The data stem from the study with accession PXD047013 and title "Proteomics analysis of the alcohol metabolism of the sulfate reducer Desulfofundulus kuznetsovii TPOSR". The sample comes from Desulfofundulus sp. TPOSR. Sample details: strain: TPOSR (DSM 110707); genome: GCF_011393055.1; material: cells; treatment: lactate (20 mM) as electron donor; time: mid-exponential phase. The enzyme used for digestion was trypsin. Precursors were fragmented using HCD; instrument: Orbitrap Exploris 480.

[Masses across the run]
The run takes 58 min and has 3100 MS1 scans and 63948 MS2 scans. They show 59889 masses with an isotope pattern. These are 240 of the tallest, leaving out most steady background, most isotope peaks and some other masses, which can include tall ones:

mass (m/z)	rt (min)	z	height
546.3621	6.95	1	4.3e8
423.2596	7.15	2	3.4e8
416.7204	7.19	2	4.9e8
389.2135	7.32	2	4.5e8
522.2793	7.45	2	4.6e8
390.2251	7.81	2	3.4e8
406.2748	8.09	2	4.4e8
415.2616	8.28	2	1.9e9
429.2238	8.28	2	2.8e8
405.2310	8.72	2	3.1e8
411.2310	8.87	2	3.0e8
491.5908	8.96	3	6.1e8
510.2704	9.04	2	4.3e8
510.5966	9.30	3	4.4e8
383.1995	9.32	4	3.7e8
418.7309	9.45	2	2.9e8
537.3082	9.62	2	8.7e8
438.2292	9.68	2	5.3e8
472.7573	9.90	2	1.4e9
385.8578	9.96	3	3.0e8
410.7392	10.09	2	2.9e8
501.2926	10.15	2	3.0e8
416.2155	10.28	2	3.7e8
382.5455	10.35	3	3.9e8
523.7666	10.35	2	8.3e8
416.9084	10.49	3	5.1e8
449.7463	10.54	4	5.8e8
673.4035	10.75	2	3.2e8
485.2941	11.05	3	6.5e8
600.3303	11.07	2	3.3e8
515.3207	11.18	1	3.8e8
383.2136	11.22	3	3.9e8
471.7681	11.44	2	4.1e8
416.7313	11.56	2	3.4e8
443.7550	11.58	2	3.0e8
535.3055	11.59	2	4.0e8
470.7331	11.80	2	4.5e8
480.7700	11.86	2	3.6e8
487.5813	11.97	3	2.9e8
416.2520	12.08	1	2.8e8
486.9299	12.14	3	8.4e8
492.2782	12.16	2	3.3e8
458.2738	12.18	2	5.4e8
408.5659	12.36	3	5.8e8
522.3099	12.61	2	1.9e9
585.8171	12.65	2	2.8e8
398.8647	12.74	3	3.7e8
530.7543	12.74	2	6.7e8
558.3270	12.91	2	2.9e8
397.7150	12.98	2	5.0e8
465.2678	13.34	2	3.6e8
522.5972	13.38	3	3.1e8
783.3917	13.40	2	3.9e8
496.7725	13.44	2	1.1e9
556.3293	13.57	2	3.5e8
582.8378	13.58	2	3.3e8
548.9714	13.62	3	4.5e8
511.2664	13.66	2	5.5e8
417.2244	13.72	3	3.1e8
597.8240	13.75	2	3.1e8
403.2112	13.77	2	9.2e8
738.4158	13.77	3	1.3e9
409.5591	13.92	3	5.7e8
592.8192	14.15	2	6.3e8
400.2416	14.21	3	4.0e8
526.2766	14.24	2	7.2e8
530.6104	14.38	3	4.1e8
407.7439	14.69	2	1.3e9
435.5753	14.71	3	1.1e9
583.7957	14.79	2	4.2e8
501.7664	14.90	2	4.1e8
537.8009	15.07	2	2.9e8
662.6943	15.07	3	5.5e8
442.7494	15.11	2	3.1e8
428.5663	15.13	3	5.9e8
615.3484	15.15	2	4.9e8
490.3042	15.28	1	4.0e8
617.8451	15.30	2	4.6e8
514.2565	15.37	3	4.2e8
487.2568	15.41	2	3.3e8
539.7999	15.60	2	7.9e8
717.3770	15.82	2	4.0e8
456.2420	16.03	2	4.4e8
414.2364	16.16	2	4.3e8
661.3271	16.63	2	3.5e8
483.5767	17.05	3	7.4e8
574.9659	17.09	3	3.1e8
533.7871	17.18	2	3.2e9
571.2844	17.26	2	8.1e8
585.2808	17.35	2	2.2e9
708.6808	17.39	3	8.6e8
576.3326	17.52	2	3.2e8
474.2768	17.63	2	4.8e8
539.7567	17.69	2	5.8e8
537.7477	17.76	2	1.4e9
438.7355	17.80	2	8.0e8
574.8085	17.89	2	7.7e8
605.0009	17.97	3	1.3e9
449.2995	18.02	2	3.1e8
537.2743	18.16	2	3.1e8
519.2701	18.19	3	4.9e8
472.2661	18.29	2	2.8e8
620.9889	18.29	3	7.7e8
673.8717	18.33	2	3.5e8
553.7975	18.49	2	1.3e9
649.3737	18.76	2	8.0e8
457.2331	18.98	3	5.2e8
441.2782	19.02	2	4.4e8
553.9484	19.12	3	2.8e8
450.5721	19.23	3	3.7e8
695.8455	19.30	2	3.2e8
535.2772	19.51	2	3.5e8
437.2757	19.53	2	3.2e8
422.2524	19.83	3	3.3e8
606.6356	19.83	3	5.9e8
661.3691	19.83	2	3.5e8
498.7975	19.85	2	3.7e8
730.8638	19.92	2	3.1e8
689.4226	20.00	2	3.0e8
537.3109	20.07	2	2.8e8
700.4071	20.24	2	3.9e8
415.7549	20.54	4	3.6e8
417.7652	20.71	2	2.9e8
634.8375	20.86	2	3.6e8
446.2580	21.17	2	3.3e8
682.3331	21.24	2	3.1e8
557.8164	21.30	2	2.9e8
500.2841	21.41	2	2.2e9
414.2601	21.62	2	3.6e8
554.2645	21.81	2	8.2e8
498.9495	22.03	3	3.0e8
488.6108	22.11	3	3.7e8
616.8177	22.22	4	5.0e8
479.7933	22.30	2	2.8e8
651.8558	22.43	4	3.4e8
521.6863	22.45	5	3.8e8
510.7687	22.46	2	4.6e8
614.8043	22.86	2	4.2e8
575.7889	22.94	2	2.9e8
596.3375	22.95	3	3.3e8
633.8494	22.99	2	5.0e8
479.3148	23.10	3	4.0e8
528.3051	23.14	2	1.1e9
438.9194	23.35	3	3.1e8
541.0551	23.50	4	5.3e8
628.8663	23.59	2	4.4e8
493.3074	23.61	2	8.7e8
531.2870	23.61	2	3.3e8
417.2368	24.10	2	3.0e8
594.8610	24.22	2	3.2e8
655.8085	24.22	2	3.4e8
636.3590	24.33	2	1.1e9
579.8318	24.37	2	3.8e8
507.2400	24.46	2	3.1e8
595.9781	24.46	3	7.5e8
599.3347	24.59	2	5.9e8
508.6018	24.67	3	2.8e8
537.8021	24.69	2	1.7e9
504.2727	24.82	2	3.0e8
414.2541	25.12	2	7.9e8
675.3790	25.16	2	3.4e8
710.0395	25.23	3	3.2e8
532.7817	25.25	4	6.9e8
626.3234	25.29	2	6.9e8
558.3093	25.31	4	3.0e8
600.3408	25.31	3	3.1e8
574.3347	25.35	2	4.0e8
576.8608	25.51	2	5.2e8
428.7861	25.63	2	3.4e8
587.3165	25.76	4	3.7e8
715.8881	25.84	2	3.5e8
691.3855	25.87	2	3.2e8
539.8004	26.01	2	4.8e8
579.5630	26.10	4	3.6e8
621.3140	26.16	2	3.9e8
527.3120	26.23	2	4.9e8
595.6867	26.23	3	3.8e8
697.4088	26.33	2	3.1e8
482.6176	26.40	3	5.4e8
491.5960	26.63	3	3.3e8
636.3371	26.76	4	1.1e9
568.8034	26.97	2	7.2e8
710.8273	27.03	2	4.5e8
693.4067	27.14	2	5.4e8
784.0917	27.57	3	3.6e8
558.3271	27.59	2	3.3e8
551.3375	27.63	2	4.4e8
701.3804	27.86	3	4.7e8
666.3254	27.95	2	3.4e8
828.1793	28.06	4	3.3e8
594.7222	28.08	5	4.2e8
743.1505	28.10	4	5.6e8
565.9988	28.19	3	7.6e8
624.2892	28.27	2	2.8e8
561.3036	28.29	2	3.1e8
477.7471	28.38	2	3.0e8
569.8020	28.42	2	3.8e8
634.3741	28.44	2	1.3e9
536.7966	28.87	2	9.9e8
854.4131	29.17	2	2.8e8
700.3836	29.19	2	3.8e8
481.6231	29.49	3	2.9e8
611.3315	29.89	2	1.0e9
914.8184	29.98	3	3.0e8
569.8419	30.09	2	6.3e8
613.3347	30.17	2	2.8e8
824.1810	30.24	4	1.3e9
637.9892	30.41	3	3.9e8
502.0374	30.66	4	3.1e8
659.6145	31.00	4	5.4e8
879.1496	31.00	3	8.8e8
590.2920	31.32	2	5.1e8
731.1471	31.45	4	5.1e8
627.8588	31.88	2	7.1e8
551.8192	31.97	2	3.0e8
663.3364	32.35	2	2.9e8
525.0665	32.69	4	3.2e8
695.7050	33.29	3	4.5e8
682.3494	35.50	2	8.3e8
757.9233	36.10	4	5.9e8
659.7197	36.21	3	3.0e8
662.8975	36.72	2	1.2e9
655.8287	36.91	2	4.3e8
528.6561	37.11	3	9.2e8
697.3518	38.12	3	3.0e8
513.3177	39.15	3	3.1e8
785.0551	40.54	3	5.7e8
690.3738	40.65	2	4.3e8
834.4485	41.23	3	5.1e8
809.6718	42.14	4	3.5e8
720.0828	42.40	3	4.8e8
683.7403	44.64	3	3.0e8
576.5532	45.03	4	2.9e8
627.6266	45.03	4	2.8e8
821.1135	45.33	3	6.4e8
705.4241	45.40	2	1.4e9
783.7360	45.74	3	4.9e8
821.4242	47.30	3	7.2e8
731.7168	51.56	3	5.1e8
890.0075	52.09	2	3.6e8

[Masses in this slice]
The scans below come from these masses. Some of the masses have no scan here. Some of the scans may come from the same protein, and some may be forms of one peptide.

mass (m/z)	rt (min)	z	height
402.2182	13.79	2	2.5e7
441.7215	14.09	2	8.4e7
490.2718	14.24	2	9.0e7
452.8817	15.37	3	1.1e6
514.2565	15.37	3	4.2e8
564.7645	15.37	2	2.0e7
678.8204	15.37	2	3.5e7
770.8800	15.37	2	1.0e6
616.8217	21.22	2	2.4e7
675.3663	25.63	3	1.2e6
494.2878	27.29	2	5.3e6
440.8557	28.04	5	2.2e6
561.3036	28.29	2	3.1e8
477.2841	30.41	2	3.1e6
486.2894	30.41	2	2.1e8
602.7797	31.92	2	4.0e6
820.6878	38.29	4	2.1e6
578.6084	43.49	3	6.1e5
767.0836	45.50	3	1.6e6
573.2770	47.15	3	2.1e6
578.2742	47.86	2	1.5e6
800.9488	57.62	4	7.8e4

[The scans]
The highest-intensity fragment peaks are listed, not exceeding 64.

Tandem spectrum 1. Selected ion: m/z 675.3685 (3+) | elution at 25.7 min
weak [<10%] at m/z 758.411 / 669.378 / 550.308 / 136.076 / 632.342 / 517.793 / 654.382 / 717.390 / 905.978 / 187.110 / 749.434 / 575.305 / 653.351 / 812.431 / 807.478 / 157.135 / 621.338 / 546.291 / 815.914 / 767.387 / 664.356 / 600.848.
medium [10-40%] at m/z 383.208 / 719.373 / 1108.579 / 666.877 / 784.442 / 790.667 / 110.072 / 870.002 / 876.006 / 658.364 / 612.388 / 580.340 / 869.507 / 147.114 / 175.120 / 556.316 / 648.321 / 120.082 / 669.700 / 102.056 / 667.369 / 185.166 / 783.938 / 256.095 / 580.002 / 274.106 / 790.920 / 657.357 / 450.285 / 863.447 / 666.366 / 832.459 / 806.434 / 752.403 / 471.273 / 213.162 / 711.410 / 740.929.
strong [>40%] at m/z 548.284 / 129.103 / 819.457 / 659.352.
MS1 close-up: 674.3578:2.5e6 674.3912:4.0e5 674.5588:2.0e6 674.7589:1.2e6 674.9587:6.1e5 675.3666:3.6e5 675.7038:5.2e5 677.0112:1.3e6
Top candidate: GSELASYRLSKISETLNR, probability 90%
From: Putative adenylylsulfate reductase-associated electron transfer protein QmoB (SAMN02745219_03060, A0A1M6L585, Desulfofundulus thermosubterraneus)
What each peak is: 102.06 -> Imm-E, 136.08 -> Imm-Y, 175.12 -> y(1), 256.10 -> b(3)-H2O, 274.11 -> b(3), 632.34 -> y(5), 669.70 -> p-NH3^3+, 719.37 -> y(6), 752.40 -> b(14)-H2O^2+, 783.94 -> y(13)^2+, 784.44 -> y(13)^2+ 13C, 819.46 -> y(14)^2+, 832.46 -> y(7), 876.01 -> y(15)^2+

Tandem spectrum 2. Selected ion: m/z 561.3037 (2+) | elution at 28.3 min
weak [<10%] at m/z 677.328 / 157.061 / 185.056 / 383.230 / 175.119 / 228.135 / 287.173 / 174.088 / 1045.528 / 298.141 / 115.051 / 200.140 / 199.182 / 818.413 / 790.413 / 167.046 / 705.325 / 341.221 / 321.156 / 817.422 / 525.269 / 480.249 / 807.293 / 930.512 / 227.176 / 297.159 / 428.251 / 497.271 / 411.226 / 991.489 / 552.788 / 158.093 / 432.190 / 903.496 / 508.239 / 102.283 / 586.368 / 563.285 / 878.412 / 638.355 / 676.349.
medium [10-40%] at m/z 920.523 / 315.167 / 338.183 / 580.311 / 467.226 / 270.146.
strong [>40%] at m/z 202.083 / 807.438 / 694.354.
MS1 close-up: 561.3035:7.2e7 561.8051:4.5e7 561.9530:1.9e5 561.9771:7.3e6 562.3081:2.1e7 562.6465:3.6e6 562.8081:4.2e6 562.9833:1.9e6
Top candidate: SNILNLEYR, probability 99%
From: Putative adenylylsulfate reductase-associated electron transfer protein QmoB (SAMN02745219_03060, A0A1M6L585, Desulfofundulus thermosubterraneus)
What each peak is: 158.09 -> y(1)-NH3, 174.09 -> a(2), 175.12 -> y(1), 185.06 -> b(2)-NH3, 199.18 -> int IL-CO, 200.14 -> int NI-CO, 202.08 -> b(2), 227.18 -> int IL, 228.14 -> int NI, 287.17 -> a(3), 297.16 -> b(3)-H2O, 298.14 -> b(3)-NH3, 315.17 -> b(3), 321.16 -> y(2)-NH3, 338.18 -> y(2), 341.22 -> int NIL, 411.23 -> b(4)-NH3, 428.25 -> b(4), 467.23 -> y(3), 525.27 -> b(5)-NH3, 552.79 -> p-NH3^2+, 563.29 -> y(4)-NH3, 580.31 -> y(4), 638.36 -> b(6)-NH3, 676.35 -> y(5)-H2O, 677.33 -> y(5)-NH3, 694.35 -> y(5), 790.41 -> y(6)-NH3, 807.44 -> y(6), 903.50 -> y(7)-NH3, 920.52 -> y(7)

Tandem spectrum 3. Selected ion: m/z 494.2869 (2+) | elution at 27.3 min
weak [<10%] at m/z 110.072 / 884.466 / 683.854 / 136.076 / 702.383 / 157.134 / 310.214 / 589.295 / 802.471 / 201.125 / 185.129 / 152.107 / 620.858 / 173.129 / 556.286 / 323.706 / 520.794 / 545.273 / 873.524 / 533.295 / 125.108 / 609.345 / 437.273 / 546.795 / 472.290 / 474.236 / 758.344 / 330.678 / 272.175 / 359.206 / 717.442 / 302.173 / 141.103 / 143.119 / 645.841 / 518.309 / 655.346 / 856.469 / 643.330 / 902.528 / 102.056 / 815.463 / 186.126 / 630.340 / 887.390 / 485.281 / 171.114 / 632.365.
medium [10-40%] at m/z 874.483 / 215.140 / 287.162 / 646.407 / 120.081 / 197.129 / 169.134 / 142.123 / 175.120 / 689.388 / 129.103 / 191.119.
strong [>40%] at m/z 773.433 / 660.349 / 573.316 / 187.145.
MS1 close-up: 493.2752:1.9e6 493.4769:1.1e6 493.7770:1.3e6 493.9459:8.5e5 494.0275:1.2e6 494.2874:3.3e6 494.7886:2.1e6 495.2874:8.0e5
Top candidate: LTISPW[+15.9949]VR, probability 65% / LTISP[+15.9949]WVR, probability 5% / another sequence or form, probability 30%
The peaks do not settle the modification site.
From: Putative adenylylsulfate reductase-associated electron transfer protein QmoB (SAMN02745219_03060, A0A1M6L585, Desulfofundulus thermosubterraneus), if the peptide is right
What each peak is (top candidate): 173.13 -> int IS-CO, 175.12 -> y(1), 187.15 -> a(2), 197.13 -> b(2)-H2O, 201.13 -> int IS, 215.14 -> b(2), 287.16 -> y(4)^2+, 302.17 -> int TIS, 310.21 -> b(3)-H2O, 330.68 -> y(5)^2+, 485.28 -> p-H2O^2+, 556.29 -> y(4)-NH3, 573.32 -> y(4), 660.35 -> y(5), 773.43 -> y(6), 856.47 -> y(7)-H2O, 874.48 -> y(7)

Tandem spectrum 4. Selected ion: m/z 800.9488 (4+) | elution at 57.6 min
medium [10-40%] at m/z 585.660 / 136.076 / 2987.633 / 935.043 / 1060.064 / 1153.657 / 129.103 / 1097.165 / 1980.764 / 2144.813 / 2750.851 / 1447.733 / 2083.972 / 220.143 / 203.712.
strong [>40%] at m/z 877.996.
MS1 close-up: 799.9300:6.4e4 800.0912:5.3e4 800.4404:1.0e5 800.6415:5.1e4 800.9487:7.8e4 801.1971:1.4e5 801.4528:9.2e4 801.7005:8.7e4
Top candidate: no confident match

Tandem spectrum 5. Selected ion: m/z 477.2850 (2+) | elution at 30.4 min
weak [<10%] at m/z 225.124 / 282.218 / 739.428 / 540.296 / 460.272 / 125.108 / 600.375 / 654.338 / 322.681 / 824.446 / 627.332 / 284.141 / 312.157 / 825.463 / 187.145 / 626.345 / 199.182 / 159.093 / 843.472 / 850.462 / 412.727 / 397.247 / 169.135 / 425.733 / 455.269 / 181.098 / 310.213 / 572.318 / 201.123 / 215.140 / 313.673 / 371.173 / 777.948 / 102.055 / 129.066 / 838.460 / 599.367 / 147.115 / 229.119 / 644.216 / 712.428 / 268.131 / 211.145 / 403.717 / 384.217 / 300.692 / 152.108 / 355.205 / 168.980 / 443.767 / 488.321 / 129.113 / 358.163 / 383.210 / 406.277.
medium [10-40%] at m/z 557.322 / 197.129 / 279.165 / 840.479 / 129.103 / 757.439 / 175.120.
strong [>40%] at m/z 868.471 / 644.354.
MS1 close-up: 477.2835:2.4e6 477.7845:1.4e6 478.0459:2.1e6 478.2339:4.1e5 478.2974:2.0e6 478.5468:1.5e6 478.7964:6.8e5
Top candidate: LT[-18.0106]ISPWVR, probability 90%
From: Putative adenylylsulfate reductase-associated electron transfer protein QmoB (SAMN02745219_03060, A0A1M6L585, Desulfofundulus thermosubterraneus)
What each peak is: 129.11 -> Imm-R, 159.09 -> Imm-W, 169.14 -> a(2), 175.12 -> y(1), 197.13 -> b(2), 201.12 -> int IS, 279.17 -> y(4)^2+, 282.22 -> a(3), 284.14 -> int PW, 310.21 -> b(3), 313.67 -> y(5)-H2O^2+, 322.68 -> y(5)^2+, 371.17 -> int SPW, 383.21 -> int PWV, 397.25 -> b(4), 460.27 -> y(3), 540.30 -> y(4)-NH3, 557.32 -> y(4), 626.35 -> y(5)-H2O, 627.33 -> y(5)-NH3, 644.35 -> y(5), 739.43 -> y(6)-H2O, 757.44 -> y(6), 840.48 -> y(7)

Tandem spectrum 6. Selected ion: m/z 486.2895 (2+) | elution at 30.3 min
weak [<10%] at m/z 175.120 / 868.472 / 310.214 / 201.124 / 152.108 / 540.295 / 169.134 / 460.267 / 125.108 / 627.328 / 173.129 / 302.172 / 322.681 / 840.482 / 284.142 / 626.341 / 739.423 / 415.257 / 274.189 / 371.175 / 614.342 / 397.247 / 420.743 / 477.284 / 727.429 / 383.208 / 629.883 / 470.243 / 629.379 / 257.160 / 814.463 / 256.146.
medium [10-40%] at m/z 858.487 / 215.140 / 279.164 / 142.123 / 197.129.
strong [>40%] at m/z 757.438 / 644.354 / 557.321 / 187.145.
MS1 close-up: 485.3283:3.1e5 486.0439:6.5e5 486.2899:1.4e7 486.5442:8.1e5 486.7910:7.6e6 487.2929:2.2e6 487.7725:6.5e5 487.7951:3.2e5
Relative to scan 5, the neutral mass is about 18.01 Da heavier. Shared peaks include that scan's y(1), y(3), y(4), y(4)^2+, y(5), y(5)^2+ and y(6). Shifted by that mass: scan 5's b(2) to 215.14, b(4) to 415.26, y(7) to 858.49.
Top candidate: LTISPWVR, probability 99%
From: Putative adenylylsulfate reductase-associated electron transfer protein QmoB (SAMN02745219_03060, A0A1M6L585, Desulfofundulus thermosubterraneus)
What each peak is: 173.13 -> int IS-CO, 175.12 -> y(1), 187.15 -> a(2), 197.13 -> b(2)-H2O, 201.12 -> int IS, 215.14 -> b(2), 256.15 -> int PW-CO, 257.16 -> y(2)-NH3, 274.19 -> y(2), 279.16 -> y(4)^2+, 284.14 -> int PW, 302.17 -> int TIS, 310.21 -> b(3)-H2O, 322.68 -> y(5)^2+, 371.18 -> int SPW, 383.21 -> int PWV, 397.25 -> b(4)-H2O, 415.26 -> b(4), 420.74 -> y(7)-H2O^2+, 460.27 -> y(3), 470.24 -> int SPWV, 477.28 -> p-H2O^2+, 540.30 -> y(4)-NH3, 557.32 -> y(4), 626.34 -> y(5)-H2O, 627.33 -> y(5)-NH3, 644.35 -> y(5), 739.42 -> y(6)-H2O, 757.44 -> y(6), 840.48 -> y(7)-H2O, 858.49 -> y(7)

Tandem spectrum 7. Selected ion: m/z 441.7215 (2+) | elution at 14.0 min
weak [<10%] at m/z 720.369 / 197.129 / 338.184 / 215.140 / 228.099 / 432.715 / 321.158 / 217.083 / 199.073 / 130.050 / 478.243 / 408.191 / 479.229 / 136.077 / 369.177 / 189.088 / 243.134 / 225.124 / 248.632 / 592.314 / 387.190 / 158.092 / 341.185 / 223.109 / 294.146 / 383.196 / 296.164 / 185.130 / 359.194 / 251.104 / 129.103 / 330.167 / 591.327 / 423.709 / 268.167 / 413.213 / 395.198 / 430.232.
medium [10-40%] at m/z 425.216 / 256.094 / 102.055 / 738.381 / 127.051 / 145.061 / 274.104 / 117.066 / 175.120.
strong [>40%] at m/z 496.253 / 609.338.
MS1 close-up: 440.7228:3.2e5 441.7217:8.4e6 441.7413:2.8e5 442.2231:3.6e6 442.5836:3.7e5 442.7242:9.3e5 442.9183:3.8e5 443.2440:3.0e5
Against scan 1, this peptide measures about 1141.66 Da lighter. The peaks in common include scan 1's b(3) and y(1). Shifted by that mass, divided by the ion's charge: that scan's y(14)^2+ to 248.63 (y(4)^2+ here).
Top candidate: GSELASYR, probability 99%
From: Putative adenylylsulfate reductase-associated electron transfer protein QmoB (SAMN02745219_03060, A0A1M6L585, Desulfofundulus thermosubterraneus)
What each peak is: 102.06 -> Imm-E, 117.07 -> a(2), 127.05 -> b(2)-H2O, 136.08 -> Imm-Y, 145.06 -> b(2), 158.09 -> y(1)-NH3, 175.12 -> y(1), 185.13 -> int LA, 189.09 -> int SE-CO, 199.07 -> int SE-H2O, 215.14 -> int EL-CO, 217.08 -> int SE, 223.11 -> int SY-CO, 225.12 -> int EL-H2O, 243.13 -> int EL, 248.63 -> y(4)^2+, 251.10 -> int SY, 256.09 -> b(3)-H2O, 274.10 -> b(3), 296.16 -> y(5)-H2O^2+, 321.16 -> y(2)-NH3, 330.17 -> int SEL, 338.18 -> y(2), 359.19 -> a(4), 369.18 -> b(4)-H2O, 387.19 -> b(4), 408.19 -> y(3)-NH3, 413.21 -> y(7)^2+, 425.22 -> y(3), 432.72 -> p-H2O^2+, 478.24 -> y(4)-H2O, 479.23 -> y(4)-NH3, 496.25 -> y(4), 591.33 -> y(5)-H2O, 592.31 -> y(5)-NH3, 609.34 -> y(5), 720.37 -> y(6)-H2O, 738.38 -> y(6)

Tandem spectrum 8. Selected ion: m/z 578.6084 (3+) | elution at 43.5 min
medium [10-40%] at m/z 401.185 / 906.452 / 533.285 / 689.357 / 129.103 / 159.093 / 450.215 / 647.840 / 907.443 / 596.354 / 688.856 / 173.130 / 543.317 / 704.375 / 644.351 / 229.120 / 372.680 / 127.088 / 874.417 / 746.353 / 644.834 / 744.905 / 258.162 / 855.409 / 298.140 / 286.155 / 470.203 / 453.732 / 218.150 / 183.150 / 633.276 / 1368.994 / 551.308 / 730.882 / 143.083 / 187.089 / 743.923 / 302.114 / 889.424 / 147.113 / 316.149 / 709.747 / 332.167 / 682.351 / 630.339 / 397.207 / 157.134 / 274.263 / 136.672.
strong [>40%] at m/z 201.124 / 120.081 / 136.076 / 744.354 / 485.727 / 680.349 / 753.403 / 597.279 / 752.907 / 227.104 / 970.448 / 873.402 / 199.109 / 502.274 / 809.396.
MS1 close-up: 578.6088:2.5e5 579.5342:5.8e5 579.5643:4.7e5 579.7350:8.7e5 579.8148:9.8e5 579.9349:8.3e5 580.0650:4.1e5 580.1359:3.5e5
Top candidate: VWDLSYPEFFM[+15.9949]QR, probability 99%
From: Putative adenylylsulfate reductase-associated electron transfer protein QmoB (SAMN02745219_03060, A0A1M6L585, Desulfofundulus thermosubterraneus)
What each peak is: 120.08 -> Imm-F, 136.08 -> Imm-Y, 159.09 -> Imm-W, 258.16 -> a(2), 286.16 -> b(2), 372.68 -> y(5)^2+, 401.19 -> b(3), 450.22 -> y(3), 453.73 -> y(7)-CH4SO^2+, 485.73 -> y(7)^2+, 533.29 -> y(4)-CH4SO, 597.28 -> y(4), 744.35 -> y(5), 746.35 -> b(6)-H2O, 809.40 -> y(6)-CH4SO, 873.40 -> y(6), 906.45 -> y(7)-CH4SO, 970.45 -> y(7)

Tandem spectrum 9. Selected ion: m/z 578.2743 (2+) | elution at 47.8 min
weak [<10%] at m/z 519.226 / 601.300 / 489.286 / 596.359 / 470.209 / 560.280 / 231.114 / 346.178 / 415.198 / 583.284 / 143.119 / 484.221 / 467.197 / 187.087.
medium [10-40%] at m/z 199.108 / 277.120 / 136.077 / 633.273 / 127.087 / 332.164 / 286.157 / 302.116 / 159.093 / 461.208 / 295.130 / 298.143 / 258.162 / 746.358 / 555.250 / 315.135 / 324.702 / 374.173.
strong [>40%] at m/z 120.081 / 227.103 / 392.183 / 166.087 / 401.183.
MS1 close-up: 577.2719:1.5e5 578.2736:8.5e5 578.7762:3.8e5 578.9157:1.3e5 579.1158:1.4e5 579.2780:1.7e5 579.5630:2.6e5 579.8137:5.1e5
Compared with scan 8, the neutral mass is about 578.27 Da lighter. The peaks in common include scan 8's b(2) and b(3). Moved by the same mass: that scan's y(5) to 166.09 (y(1) here), y(6) to 295.13 (y(2) here), y(7) to 392.18 (y(3) here).
Top candidate: VWDLSYPEF, probability 99%
From: Putative adenylylsulfate reductase-associated electron transfer protein QmoB (SAMN02745219_03060, A0A1M6L585, Desulfofundulus thermosubterraneus)
What each peak is: 120.08 -> Imm-F, 136.08 -> Imm-Y, 159.09 -> Imm-W, 166.09 -> y(1), 199.11 -> int PE-CO, 227.10 -> int PE, 258.16 -> a(2), 277.12 -> y(2)-H2O, 286.16 -> b(2), 295.13 -> y(2), 302.12 -> int WD, 374.17 -> y(3)-H2O, 392.18 -> y(3), 401.18 -> b(3), 415.20 -> int WDL, 555.25 -> y(4), 583.28 -> b(5)-H2O, 601.30 -> b(5), 746.36 -> b(6)-H2O

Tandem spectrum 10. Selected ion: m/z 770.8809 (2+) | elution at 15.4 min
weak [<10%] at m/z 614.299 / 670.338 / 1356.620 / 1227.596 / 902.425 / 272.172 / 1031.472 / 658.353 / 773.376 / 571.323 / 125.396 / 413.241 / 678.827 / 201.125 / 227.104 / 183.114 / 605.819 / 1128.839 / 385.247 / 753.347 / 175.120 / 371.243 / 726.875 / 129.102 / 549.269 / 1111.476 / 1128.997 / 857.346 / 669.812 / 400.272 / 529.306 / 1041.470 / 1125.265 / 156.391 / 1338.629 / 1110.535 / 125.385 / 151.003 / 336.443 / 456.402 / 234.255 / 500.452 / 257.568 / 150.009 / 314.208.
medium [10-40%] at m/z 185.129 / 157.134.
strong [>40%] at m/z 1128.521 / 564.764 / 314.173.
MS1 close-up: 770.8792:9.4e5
Top candidate: AIEVPEEDEEKPR, probability 99%
From: Putative adenylylsulfate reductase-associated electron transfer protein QmoB (SAMN02745219_03060, A0A1M6L585, Desulfofundulus thermosubterraneus)
What each peak is: 157.13 -> a(2), 175.12 -> y(1), 185.13 -> b(2), 227.10 -> int PE, 272.17 -> y(2), 314.17 -> b(3), 385.25 -> a(4), 400.27 -> y(3), 413.24 -> b(4), 529.31 -> y(4), 564.76 -> y(9)^2+, 614.30 -> y(10)^2+, 658.35 -> y(5), 669.81 -> y(11)-H2O^2+, 678.83 -> y(11)^2+, 773.38 -> y(6), 902.43 -> y(7), 1031.47 -> y(8), 1128.52 -> y(9), 1227.60 -> y(10), 1338.63 -> y(11)-H2O, 1356.62 -> y(11)

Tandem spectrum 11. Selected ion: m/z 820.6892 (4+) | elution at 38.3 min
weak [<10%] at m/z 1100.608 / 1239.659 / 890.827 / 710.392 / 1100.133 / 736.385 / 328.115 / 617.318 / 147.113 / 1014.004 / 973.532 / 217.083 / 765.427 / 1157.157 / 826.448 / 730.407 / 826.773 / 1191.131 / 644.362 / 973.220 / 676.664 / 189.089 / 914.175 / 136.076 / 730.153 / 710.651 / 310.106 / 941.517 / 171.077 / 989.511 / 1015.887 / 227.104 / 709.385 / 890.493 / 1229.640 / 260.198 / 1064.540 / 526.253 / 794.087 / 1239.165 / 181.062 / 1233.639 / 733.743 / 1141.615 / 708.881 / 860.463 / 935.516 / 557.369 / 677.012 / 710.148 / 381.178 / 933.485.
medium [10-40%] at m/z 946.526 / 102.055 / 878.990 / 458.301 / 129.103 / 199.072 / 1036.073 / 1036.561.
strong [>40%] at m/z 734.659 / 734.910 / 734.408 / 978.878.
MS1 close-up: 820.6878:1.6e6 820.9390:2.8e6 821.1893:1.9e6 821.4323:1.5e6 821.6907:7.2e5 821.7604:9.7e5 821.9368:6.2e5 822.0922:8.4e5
Top candidate: ESEPPADEIIKSNILNLEYRQGPEVPTLK, probability 99%
From: Putative adenylylsulfate reductase-associated electron transfer protein QmoB (SAMN02745219_03060, A0A1M6L585, Desulfofundulus thermosubterraneus)
What each peak is: 102.06 -> a(1), 129.10 -> y(1)-H2O, 136.08 -> Imm-Y, 147.11 -> y(1), 189.09 -> a(2), 199.07 -> b(2)-H2O, 217.08 -> b(2), 260.20 -> y(2), 328.12 -> b(3)-H2O, 381.18 -> int PPAD, 458.30 -> y(4), 526.25 -> int PADEI, 557.37 -> y(5), 644.36 -> y(11)^2+, 708.88 -> y(12)^2+, 709.39 -> y(12)^2+ 13C, 733.74 -> y(19)^3+, 734.41 -> y(26)^4+, 734.66 -> y(26)^4+ 13C, 734.91 -> y(26)^4+ 13C2, 765.43 -> y(13)^2+, 878.99 -> y(15)^2+, 890.49 -> y(23)^3+, 890.83 -> y(23)^3+ 13C, 914.18 -> y(24)^3+, 946.53 -> y(25)^3+, 978.88 -> y(26)^3+, 1036.07 -> y(18)^2+

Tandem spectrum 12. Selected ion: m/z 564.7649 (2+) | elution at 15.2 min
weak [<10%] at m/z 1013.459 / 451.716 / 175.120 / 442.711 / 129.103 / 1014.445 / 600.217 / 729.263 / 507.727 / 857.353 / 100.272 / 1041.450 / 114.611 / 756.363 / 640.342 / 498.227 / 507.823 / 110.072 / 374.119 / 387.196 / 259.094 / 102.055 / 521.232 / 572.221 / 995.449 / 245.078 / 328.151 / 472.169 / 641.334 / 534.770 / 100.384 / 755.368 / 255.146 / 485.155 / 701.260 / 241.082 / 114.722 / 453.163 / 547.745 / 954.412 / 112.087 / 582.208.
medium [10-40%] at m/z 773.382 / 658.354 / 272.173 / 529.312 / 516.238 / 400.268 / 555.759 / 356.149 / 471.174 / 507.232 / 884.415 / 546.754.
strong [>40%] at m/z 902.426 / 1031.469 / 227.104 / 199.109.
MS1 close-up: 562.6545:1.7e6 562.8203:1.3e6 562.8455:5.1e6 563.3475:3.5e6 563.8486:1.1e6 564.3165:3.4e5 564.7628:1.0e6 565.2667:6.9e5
Against scan 10, this peptide measures about 412.23 Da lighter. The two peak together, so the shorter may have broken off the longer in the ion source. The peaks in common include that scan's y(1), y(2), y(3), y(4), y(5), y(6), y(7) and y(8).
Top candidate: PEEDEEKPR, probability 99%
From: Putative adenylylsulfate reductase-associated electron transfer protein QmoB (SAMN02745219_03060, A0A1M6L585, Desulfofundulus thermosubterraneus)
What each peak is: 102.06 -> Imm-E, 112.09 -> Imm-R-NH3, 175.12 -> y(1), 199.11 -> a(2), 227.10 -> b(2), 241.08 -> int EE-H2O, 245.08 -> int ED, 255.15 -> y(2)-NH3, 259.09 -> int EE, 272.17 -> y(2), 328.15 -> a(3), 356.15 -> b(3), 374.12 -> int EED, 387.20 -> y(6)^2+, 400.27 -> y(3), 442.71 -> y(7)-H2O^2+, 451.72 -> y(7)^2+, 453.16 -> b(4)-H2O, 471.17 -> b(4), 507.23 -> y(8)-H2O^2+, 507.73 -> y(8)-NH3^2+, 516.24 -> y(8)^2+, 529.31 -> y(4), 555.76 -> p-H2O^2+, 572.22 -> a(5), 582.21 -> b(5)-H2O, 600.22 -> b(5), 640.34 -> y(5)-H2O, 641.33 -> y(5)-NH3, 658.35 -> y(5), 729.26 -> b(6), 755.37 -> y(6)-H2O, 773.38 -> y(6), 857.35 -> b(7), 884.42 -> y(7)-H2O, 902.43 -> y(7), 954.41 -> b(8), 1013.46 -> y(8)-H2O, 1014.45 -> y(8)-NH3, 1031.47 -> y(8)

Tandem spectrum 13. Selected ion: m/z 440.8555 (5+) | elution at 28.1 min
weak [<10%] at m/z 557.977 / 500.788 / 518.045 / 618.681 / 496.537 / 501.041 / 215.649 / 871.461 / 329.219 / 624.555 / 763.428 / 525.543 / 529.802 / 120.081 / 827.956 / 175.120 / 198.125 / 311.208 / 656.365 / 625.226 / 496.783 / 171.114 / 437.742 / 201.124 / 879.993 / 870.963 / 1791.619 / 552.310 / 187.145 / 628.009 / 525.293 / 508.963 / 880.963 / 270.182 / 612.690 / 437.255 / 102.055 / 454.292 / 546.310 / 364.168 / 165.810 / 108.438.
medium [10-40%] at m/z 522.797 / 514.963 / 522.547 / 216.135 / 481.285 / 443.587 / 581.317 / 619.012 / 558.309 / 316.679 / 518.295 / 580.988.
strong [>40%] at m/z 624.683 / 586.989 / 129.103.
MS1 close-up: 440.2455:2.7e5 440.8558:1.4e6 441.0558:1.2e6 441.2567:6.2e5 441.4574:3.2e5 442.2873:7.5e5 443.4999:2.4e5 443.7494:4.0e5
Top candidate: LSKISETLNRLALESDRVR, probability 98%
From: Putative adenylylsulfate reductase-associated electron transfer protein QmoB (SAMN02745219_03060, A0A1M6L585, Desulfofundulus thermosubterraneus)
What each peak is: 102.06 -> Imm-E, 175.12 -> y(1), 198.13 -> int SK-H2O, 201.12 -> b(2), 215.65 -> y(3)^2+, 216.14 -> int SK, 311.21 -> b(3)-H2O, 316.68 -> y(5)^2+, 329.22 -> b(3), 437.26 -> p-H2O^5+, 437.74 -> y(7)^2+, 443.59 -> y(11)^3+, 481.29 -> y(12)^3+, 514.96 -> y(13)^3+, 529.80 -> y(9)^2+, 557.98 -> y(14)^3+, 558.31 -> y(14)^3+ 13C, 586.99 -> y(15)^3+, 624.68 -> y(16)^3+, 656.37 -> y(11)-NH3^2+, 763.43 -> y(13)-NH3^2+, 827.96 -> y(14)-NH3^2+, 871.46 -> y(15)-NH3^2+

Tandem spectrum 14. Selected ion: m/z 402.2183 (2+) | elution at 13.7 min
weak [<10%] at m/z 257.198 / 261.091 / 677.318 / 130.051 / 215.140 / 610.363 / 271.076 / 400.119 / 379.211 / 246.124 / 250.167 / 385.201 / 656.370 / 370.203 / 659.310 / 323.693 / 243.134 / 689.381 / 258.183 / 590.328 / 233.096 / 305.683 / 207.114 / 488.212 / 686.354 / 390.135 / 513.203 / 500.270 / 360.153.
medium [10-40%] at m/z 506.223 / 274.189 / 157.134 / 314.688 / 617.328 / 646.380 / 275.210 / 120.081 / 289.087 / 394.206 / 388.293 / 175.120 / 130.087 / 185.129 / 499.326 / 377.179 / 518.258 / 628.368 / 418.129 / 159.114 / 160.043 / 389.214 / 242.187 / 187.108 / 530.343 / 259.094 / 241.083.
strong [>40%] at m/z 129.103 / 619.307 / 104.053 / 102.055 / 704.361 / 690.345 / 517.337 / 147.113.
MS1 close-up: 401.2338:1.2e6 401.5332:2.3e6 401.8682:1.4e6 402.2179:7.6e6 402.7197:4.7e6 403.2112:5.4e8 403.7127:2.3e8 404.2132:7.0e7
Top candidate: LALESDR, probability 95%
From: Putative adenylylsulfate reductase-associated electron transfer protein QmoB (SAMN02745219_03060, A0A1M6L585, Desulfofundulus thermosubterraneus)
What each peak is: 102.06 -> Imm-E, 157.13 -> a(2), 175.12 -> y(1), 185.13 -> b(2), 360.15 -> y(3)-NH3, 377.18 -> y(3), 488.21 -> y(4)-H2O, 506.22 -> y(4), 619.31 -> y(5), 690.35 -> y(6)

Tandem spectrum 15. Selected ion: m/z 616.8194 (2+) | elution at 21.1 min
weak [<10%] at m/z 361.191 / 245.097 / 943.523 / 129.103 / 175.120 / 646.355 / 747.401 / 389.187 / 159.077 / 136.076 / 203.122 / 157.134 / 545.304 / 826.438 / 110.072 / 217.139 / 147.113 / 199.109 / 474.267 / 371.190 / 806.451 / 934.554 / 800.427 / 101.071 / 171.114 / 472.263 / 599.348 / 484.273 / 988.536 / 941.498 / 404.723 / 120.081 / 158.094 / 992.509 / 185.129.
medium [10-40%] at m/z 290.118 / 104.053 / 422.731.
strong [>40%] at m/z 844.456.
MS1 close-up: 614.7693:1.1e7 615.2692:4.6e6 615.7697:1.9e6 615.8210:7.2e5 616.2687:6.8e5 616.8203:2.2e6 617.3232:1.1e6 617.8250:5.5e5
Top candidate: TGMVPTTAIGER, probability 99%
From: Putative adenylylsulfate reductase-associated electron transfer protein QmoB (SAMN02745219_03060, A0A1M6L585, Desulfofundulus thermosubterraneus)
What each peak is: 104.05 -> Imm-M, 157.13 -> int AI-CO, 158.09 -> y(1)-NH3, 159.08 -> b(2), 171.11 -> int IG, 175.12 -> y(1), 185.13 -> int AI, 199.11 -> int PT, 290.12 -> b(3), 361.19 -> a(4), 389.19 -> b(4), 422.73 -> y(8)^2+, 472.26 -> y(9)^2+, 474.27 -> y(4), 545.30 -> y(5), 646.36 -> y(6), 747.40 -> y(7), 826.44 -> y(8)-H2O, 844.46 -> y(8), 943.52 -> y(9)

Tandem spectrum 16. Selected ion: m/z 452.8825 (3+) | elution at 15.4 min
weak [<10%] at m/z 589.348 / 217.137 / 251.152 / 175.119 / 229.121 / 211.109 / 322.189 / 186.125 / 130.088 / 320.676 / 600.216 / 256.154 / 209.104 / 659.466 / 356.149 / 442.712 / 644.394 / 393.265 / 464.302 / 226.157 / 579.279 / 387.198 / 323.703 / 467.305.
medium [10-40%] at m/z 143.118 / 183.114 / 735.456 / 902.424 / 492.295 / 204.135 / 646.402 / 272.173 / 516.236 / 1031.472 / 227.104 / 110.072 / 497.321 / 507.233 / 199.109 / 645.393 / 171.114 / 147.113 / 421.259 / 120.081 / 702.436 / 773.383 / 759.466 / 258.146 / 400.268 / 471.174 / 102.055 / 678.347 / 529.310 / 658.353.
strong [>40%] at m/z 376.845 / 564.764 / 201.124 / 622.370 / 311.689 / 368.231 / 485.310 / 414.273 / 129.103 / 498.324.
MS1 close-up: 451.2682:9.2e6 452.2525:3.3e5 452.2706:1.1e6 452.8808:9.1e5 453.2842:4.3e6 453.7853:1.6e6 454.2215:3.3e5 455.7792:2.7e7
Against scan 10, the neutral mass is about 184.12 Da lighter. The two peak together, so the shorter may have broken off the longer in the ion source. Shared peaks include that scan's y(2), y(3), y(4), y(5), y(6), y(7), y(8) and y(9)^2+. Moved by the same mass: that scan's b(4) to 229.12 (b(2) here).
Top candidate: EVPEEDEEKPR, probability 99%
From: Putative adenylylsulfate reductase-associated electron transfer protein QmoB (SAMN02745219_03060, A0A1M6L585, Desulfofundulus thermosubterraneus)
What each peak is: 102.06 -> a(1), 175.12 -> y(1), 201.12 -> a(2), 211.11 -> b(2)-H2O, 229.12 -> b(2), 256.15 -> y(4)-H2O^2+, 272.17 -> y(2), 320.68 -> y(5)-H2O^2+, 356.15 -> int PEE, 376.85 -> y(9)^3+, 387.20 -> y(6)^2+, 400.27 -> y(3), 442.71 -> y(7)-H2O^2+, 471.17 -> int PEED, 507.23 -> y(8)-H2O^2+, 516.24 -> y(8)^2+, 529.31 -> y(4), 564.76 -> y(9)^2+, 600.22 -> int PEEDE, 658.35 -> y(5), 773.38 -> y(6), 902.42 -> y(7), 1031.47 -> y(8)

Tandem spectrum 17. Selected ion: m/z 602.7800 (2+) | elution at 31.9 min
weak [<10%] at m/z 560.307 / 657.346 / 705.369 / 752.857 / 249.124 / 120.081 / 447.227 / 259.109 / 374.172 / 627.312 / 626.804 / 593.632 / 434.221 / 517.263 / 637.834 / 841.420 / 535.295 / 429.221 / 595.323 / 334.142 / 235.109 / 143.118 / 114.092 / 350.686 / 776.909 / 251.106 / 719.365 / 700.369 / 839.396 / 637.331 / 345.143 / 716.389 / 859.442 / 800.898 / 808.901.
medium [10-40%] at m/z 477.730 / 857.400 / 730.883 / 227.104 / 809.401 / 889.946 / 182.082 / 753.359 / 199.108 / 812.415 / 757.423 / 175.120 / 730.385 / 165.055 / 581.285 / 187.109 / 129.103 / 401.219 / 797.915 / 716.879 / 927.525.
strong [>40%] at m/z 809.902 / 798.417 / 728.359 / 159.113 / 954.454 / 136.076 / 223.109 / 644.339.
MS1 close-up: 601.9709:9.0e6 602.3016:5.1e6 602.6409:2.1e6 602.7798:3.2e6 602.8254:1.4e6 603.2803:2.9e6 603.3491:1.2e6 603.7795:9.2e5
Top candidate: SYPEFFMQR, probability 99%
From: Putative adenylylsulfate reductase-associated electron transfer protein QmoB (SAMN02745219_03060, A0A1M6L585, Desulfofundulus thermosubterraneus)
What each peak is: 120.08 -> Imm-F, 136.08 -> Imm-Y, 175.12 -> y(1), 223.11 -> a(2), 251.11 -> b(2), 374.17 -> int PEF, 434.22 -> y(3), 477.73 -> y(7)^2+, 581.29 -> y(4), 728.36 -> y(5), 839.40 -> y(6)-H2O, 857.40 -> y(6), 954.45 -> y(7)

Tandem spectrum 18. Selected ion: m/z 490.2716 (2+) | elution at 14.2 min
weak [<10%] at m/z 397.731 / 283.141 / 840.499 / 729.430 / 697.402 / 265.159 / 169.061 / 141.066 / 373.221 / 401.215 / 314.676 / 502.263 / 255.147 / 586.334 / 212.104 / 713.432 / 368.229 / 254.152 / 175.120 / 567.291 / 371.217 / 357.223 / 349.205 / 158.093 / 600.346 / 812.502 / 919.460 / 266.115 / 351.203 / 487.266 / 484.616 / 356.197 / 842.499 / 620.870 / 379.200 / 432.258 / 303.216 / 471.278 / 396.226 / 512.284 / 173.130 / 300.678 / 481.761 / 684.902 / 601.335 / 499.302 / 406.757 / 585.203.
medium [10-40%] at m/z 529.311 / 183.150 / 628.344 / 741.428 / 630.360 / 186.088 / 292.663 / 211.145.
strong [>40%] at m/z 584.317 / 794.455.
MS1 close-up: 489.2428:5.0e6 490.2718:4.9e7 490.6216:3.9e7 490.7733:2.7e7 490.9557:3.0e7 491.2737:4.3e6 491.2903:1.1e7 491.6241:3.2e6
Top candidate: ANPLPNPTR, probability 99%
From: Putative adenylylsulfate reductase-associated electron transfer protein QmoB (SAMN02745219_03060, A0A1M6L585, Desulfofundulus thermosubterraneus)
What each peak is: 158.09 -> a(2), 169.06 -> b(2)-NH3, 175.12 -> y(1), 183.15 -> int PL-CO, 186.09 -> b(2), 211.15 -> int PL, 212.10 -> int NP, 255.15 -> a(3), 266.12 -> b(3)-NH3, 283.14 -> b(3), 292.66 -> y(5)^2+, 349.21 -> y(6)^2+, 356.20 -> y(3)-NH3, 368.23 -> a(4), 373.22 -> y(3), 379.20 -> b(4)-NH3, 396.23 -> b(4), 397.73 -> y(7)^2+, 481.76 -> p-NH3^2+, 487.27 -> y(4), 567.29 -> y(5)-NH3, 584.32 -> y(5), 697.40 -> y(6), 794.46 -> y(7)
Probably mixed in: TQRLEIVTPERK/3 at m/z 490.62, with 303.22 -> y(2), 432.26 -> y(3), 499.30 -> b(4), 529.31 -> y(4), 628.34 -> b(5), 630.36 -> y(5), 729.43 -> y(6), 741.43 -> b(6), 840.50 -> b(7)

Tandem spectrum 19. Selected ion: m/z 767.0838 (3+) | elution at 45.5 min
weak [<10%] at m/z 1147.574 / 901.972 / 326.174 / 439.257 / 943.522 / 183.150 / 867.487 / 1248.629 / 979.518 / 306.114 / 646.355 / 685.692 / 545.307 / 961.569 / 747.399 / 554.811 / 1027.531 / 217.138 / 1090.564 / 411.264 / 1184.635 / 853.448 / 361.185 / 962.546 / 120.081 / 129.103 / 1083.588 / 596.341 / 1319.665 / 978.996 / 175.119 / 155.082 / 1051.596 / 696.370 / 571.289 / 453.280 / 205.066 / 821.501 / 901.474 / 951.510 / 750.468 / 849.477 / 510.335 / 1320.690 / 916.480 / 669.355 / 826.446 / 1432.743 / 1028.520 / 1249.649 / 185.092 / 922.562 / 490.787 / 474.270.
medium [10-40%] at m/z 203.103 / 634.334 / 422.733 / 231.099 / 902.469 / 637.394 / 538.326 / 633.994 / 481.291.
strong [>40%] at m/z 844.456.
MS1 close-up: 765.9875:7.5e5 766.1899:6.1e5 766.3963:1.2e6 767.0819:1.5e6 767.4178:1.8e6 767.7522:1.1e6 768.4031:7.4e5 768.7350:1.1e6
Compared with scan 15, this peptide measures about 1066.61 Da heavier. The peaks in common include that scan's y(1), y(4), y(5), y(6), y(7), y(8), y(8)^2+ and y(9).
Top candidate: TEPVD[+14.0157]LVVLATGM[+15.9949]VPTTAIGER, probability 85% / another sequence or form, probability 15%
From: Putative adenylylsulfate reductase-associated electron transfer protein QmoB (SAMN02745219_03060, A0A1M6L585, Desulfofundulus thermosubterraneus)
What each peak is: 175.12 -> y(1), 203.10 -> a(2), 205.07 -> int GM[+15.9949], 231.10 -> b(2), 306.11 -> int TGM[+15.9949], 326.17 -> int EPV, 361.19 -> y(3), 422.73 -> y(8)^2+, 439.26 -> int PVD[+14.0157]L, 474.27 -> y(4), 538.33 -> int PVD[+14.0157]LV, 545.31 -> y(5), 637.39 -> int PVD[+14.0157]LVV, 646.36 -> y(6), 669.36 -> b(6), 747.40 -> y(7), 826.45 -> y(8)-H2O, 844.46 -> y(8), 849.48 -> b(8)-H2O, 867.49 -> b(8), 943.52 -> y(9), 962.55 -> b(9)-H2O, 1051.60 -> b(10), 1083.59 -> y(11)-CH4SO, 1090.56 -> y(10), 1147.57 -> y(11), 1184.64 -> y(12)-CH4SO, 1248.63 -> y(12), 1319.67 -> y(13), 1432.74 -> y(14)

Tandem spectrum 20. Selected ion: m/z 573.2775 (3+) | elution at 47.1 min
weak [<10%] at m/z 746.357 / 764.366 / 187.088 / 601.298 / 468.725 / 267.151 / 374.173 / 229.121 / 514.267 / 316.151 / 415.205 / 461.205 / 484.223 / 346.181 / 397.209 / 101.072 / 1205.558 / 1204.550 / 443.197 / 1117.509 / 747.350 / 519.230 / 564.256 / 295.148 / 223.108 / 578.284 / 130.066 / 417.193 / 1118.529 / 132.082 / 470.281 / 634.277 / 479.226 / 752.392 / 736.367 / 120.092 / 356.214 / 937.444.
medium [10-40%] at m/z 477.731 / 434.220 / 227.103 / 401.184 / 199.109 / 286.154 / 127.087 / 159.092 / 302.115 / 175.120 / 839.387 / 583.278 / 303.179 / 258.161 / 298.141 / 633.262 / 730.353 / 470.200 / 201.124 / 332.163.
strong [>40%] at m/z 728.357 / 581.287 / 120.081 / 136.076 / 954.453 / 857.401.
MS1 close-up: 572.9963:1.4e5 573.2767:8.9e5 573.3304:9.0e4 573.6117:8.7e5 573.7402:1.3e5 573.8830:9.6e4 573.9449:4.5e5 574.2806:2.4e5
Against scan 8, the neutral mass is about 15.99 Da lighter. Shared peaks include that scan's b(2) and b(3). Moved by the same mass: that scan's y(3) to 434.22, y(4) to 581.29, y(5) to 728.36, y(6) to 857.40, y(7) to 954.45.
Top candidate: VWDLSYPEFFMQR, probability 99%
From: Putative adenylylsulfate reductase-associated electron transfer protein QmoB (SAMN02745219_03060, A0A1M6L585, Desulfofundulus thermosubterraneus)
What each peak is: 101.07 -> Imm-Q, 120.08 -> Imm-F, 136.08 -> Imm-Y, 159.09 -> Imm-W, 175.12 -> y(1), 199.11 -> int PE-CO, 201.12 -> int LS, 227.10 -> int PE, 229.12 -> int DL, 258.16 -> a(2), 267.15 -> int FF-CO, 286.15 -> b(2), 295.15 -> int FF, 298.14 -> int DLS-H2O, 302.12 -> int WD, 303.18 -> y(2), 316.15 -> int DLS, 374.17 -> int PEF, 401.18 -> b(3), 417.19 -> y(3)-NH3, 434.22 -> y(3), 468.73 -> y(7)-H2O^2+, 477.73 -> y(7)^2+, 514.27 -> b(4), 564.26 -> y(4)-NH3, 581.29 -> y(4), 601.30 -> b(5), 728.36 -> y(5), 736.37 -> a(6), 746.36 -> b(6)-H2O, 764.37 -> b(6), 839.39 -> y(6)-H2O, 857.40 -> y(6), 954.45 -> y(7), 1117.51 -> y(8), 1204.55 -> y(9), 1205.56 -> y(9) 13C

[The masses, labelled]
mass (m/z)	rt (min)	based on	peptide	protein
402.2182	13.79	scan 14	LALESDR	Putative adenylylsulfate reductase-associated electron transfer protein QmoB (A0A1M6L585)
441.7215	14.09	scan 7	GSELASYR	Putative adenylylsulfate reductase-associated electron transfer protein QmoB (A0A1M6L585)
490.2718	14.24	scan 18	ANPLPNPTR	Putative adenylylsulfate reductase-associated electron transfer protein QmoB (A0A1M6L585)
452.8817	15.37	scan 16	EVPEEDEEKPR	Putative adenylylsulfate reductase-associated electron transfer protein QmoB (A0A1M6L585)
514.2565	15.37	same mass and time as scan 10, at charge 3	AIEVPEEDEEKPR	Putative adenylylsulfate reductase-associated electron transfer protein QmoB (A0A1M6L585)
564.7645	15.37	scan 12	PEEDEEKPR	Putative adenylylsulfate reductase-associated electron transfer protein QmoB (A0A1M6L585)
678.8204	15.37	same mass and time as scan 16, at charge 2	EVPEEDEEKPR	Putative adenylylsulfate reductase-associated electron transfer protein QmoB (A0A1M6L585)
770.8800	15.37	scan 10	AIEVPEEDEEKPR	Putative adenylylsulfate reductase-associated electron transfer protein QmoB (A0A1M6L585)
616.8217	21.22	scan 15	TGMVPTTAIGER	Putative adenylylsulfate reductase-associated electron transfer protein QmoB (A0A1M6L585)
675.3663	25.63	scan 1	GSELASYRLSKISETLNR	Putative adenylylsulfate reductase-associated electron transfer protein QmoB (A0A1M6L585)
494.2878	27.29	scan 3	LTISPW[+15.9949]VR (uncertain)	Putative adenylylsulfate reductase-associated electron transfer protein QmoB (A0A1M6L585), if the peptide is right
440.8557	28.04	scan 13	LSKISETLNRLALESDRVR	Putative adenylylsulfate reductase-associated electron transfer protein QmoB (A0A1M6L585)
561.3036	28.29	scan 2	SNILNLEYR	Putative adenylylsulfate reductase-associated electron transfer protein QmoB (A0A1M6L585)
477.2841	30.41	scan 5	LT[-18.0106]ISPWVR	Putative adenylylsulfate reductase-associated electron transfer protein QmoB (A0A1M6L585)
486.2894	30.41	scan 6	LTISPWVR	Putative adenylylsulfate reductase-associated electron transfer protein QmoB (A0A1M6L585)
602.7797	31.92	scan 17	SYPEFFMQR	Putative adenylylsulfate reductase-associated electron transfer protein QmoB (A0A1M6L585)
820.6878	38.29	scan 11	ESEPPADEIIKSNILNLEYRQGPEVPTLK	Putative adenylylsulfate reductase-associated electron transfer protein QmoB (A0A1M6L585)
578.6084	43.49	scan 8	VWDLSYPEFFM[+15.9949]QR	Putative adenylylsulfate reductase-associated electron transfer protein QmoB (A0A1M6L585)
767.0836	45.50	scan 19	TEPVD[+14.0157]LVVLATGM[+15.9949]VPTTAIGER	Putative adenylylsulfate reductase-associated electron transfer protein QmoB (A0A1M6L585)
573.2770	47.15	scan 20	VWDLSYPEFFMQR	Putative adenylylsulfate reductase-associated electron transfer protein QmoB (A0A1M6L585)
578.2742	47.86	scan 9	VWDLSYPEF	Putative adenylylsulfate reductase-associated electron transfer protein QmoB (A0A1M6L585)
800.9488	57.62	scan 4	no label	-

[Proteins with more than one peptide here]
- Scans 1, 2, 5, 6, 7, 8, 9, 10, 11, 12, 13, 14, 15, 16, 17, 18, 19 and 20: 16 peptides of Putative adenylylsulfate reductase-associated electron transfer protein QmoB (SAMN02745219_03060, A0A1M6L585, Desulfofundulus thermosubterraneus). These scans cover residues 394-415, 426-454, 517-529, 551-559, 591-603, 625-632 and 676-702 of its 736 residues. Scan 3 may belong here too.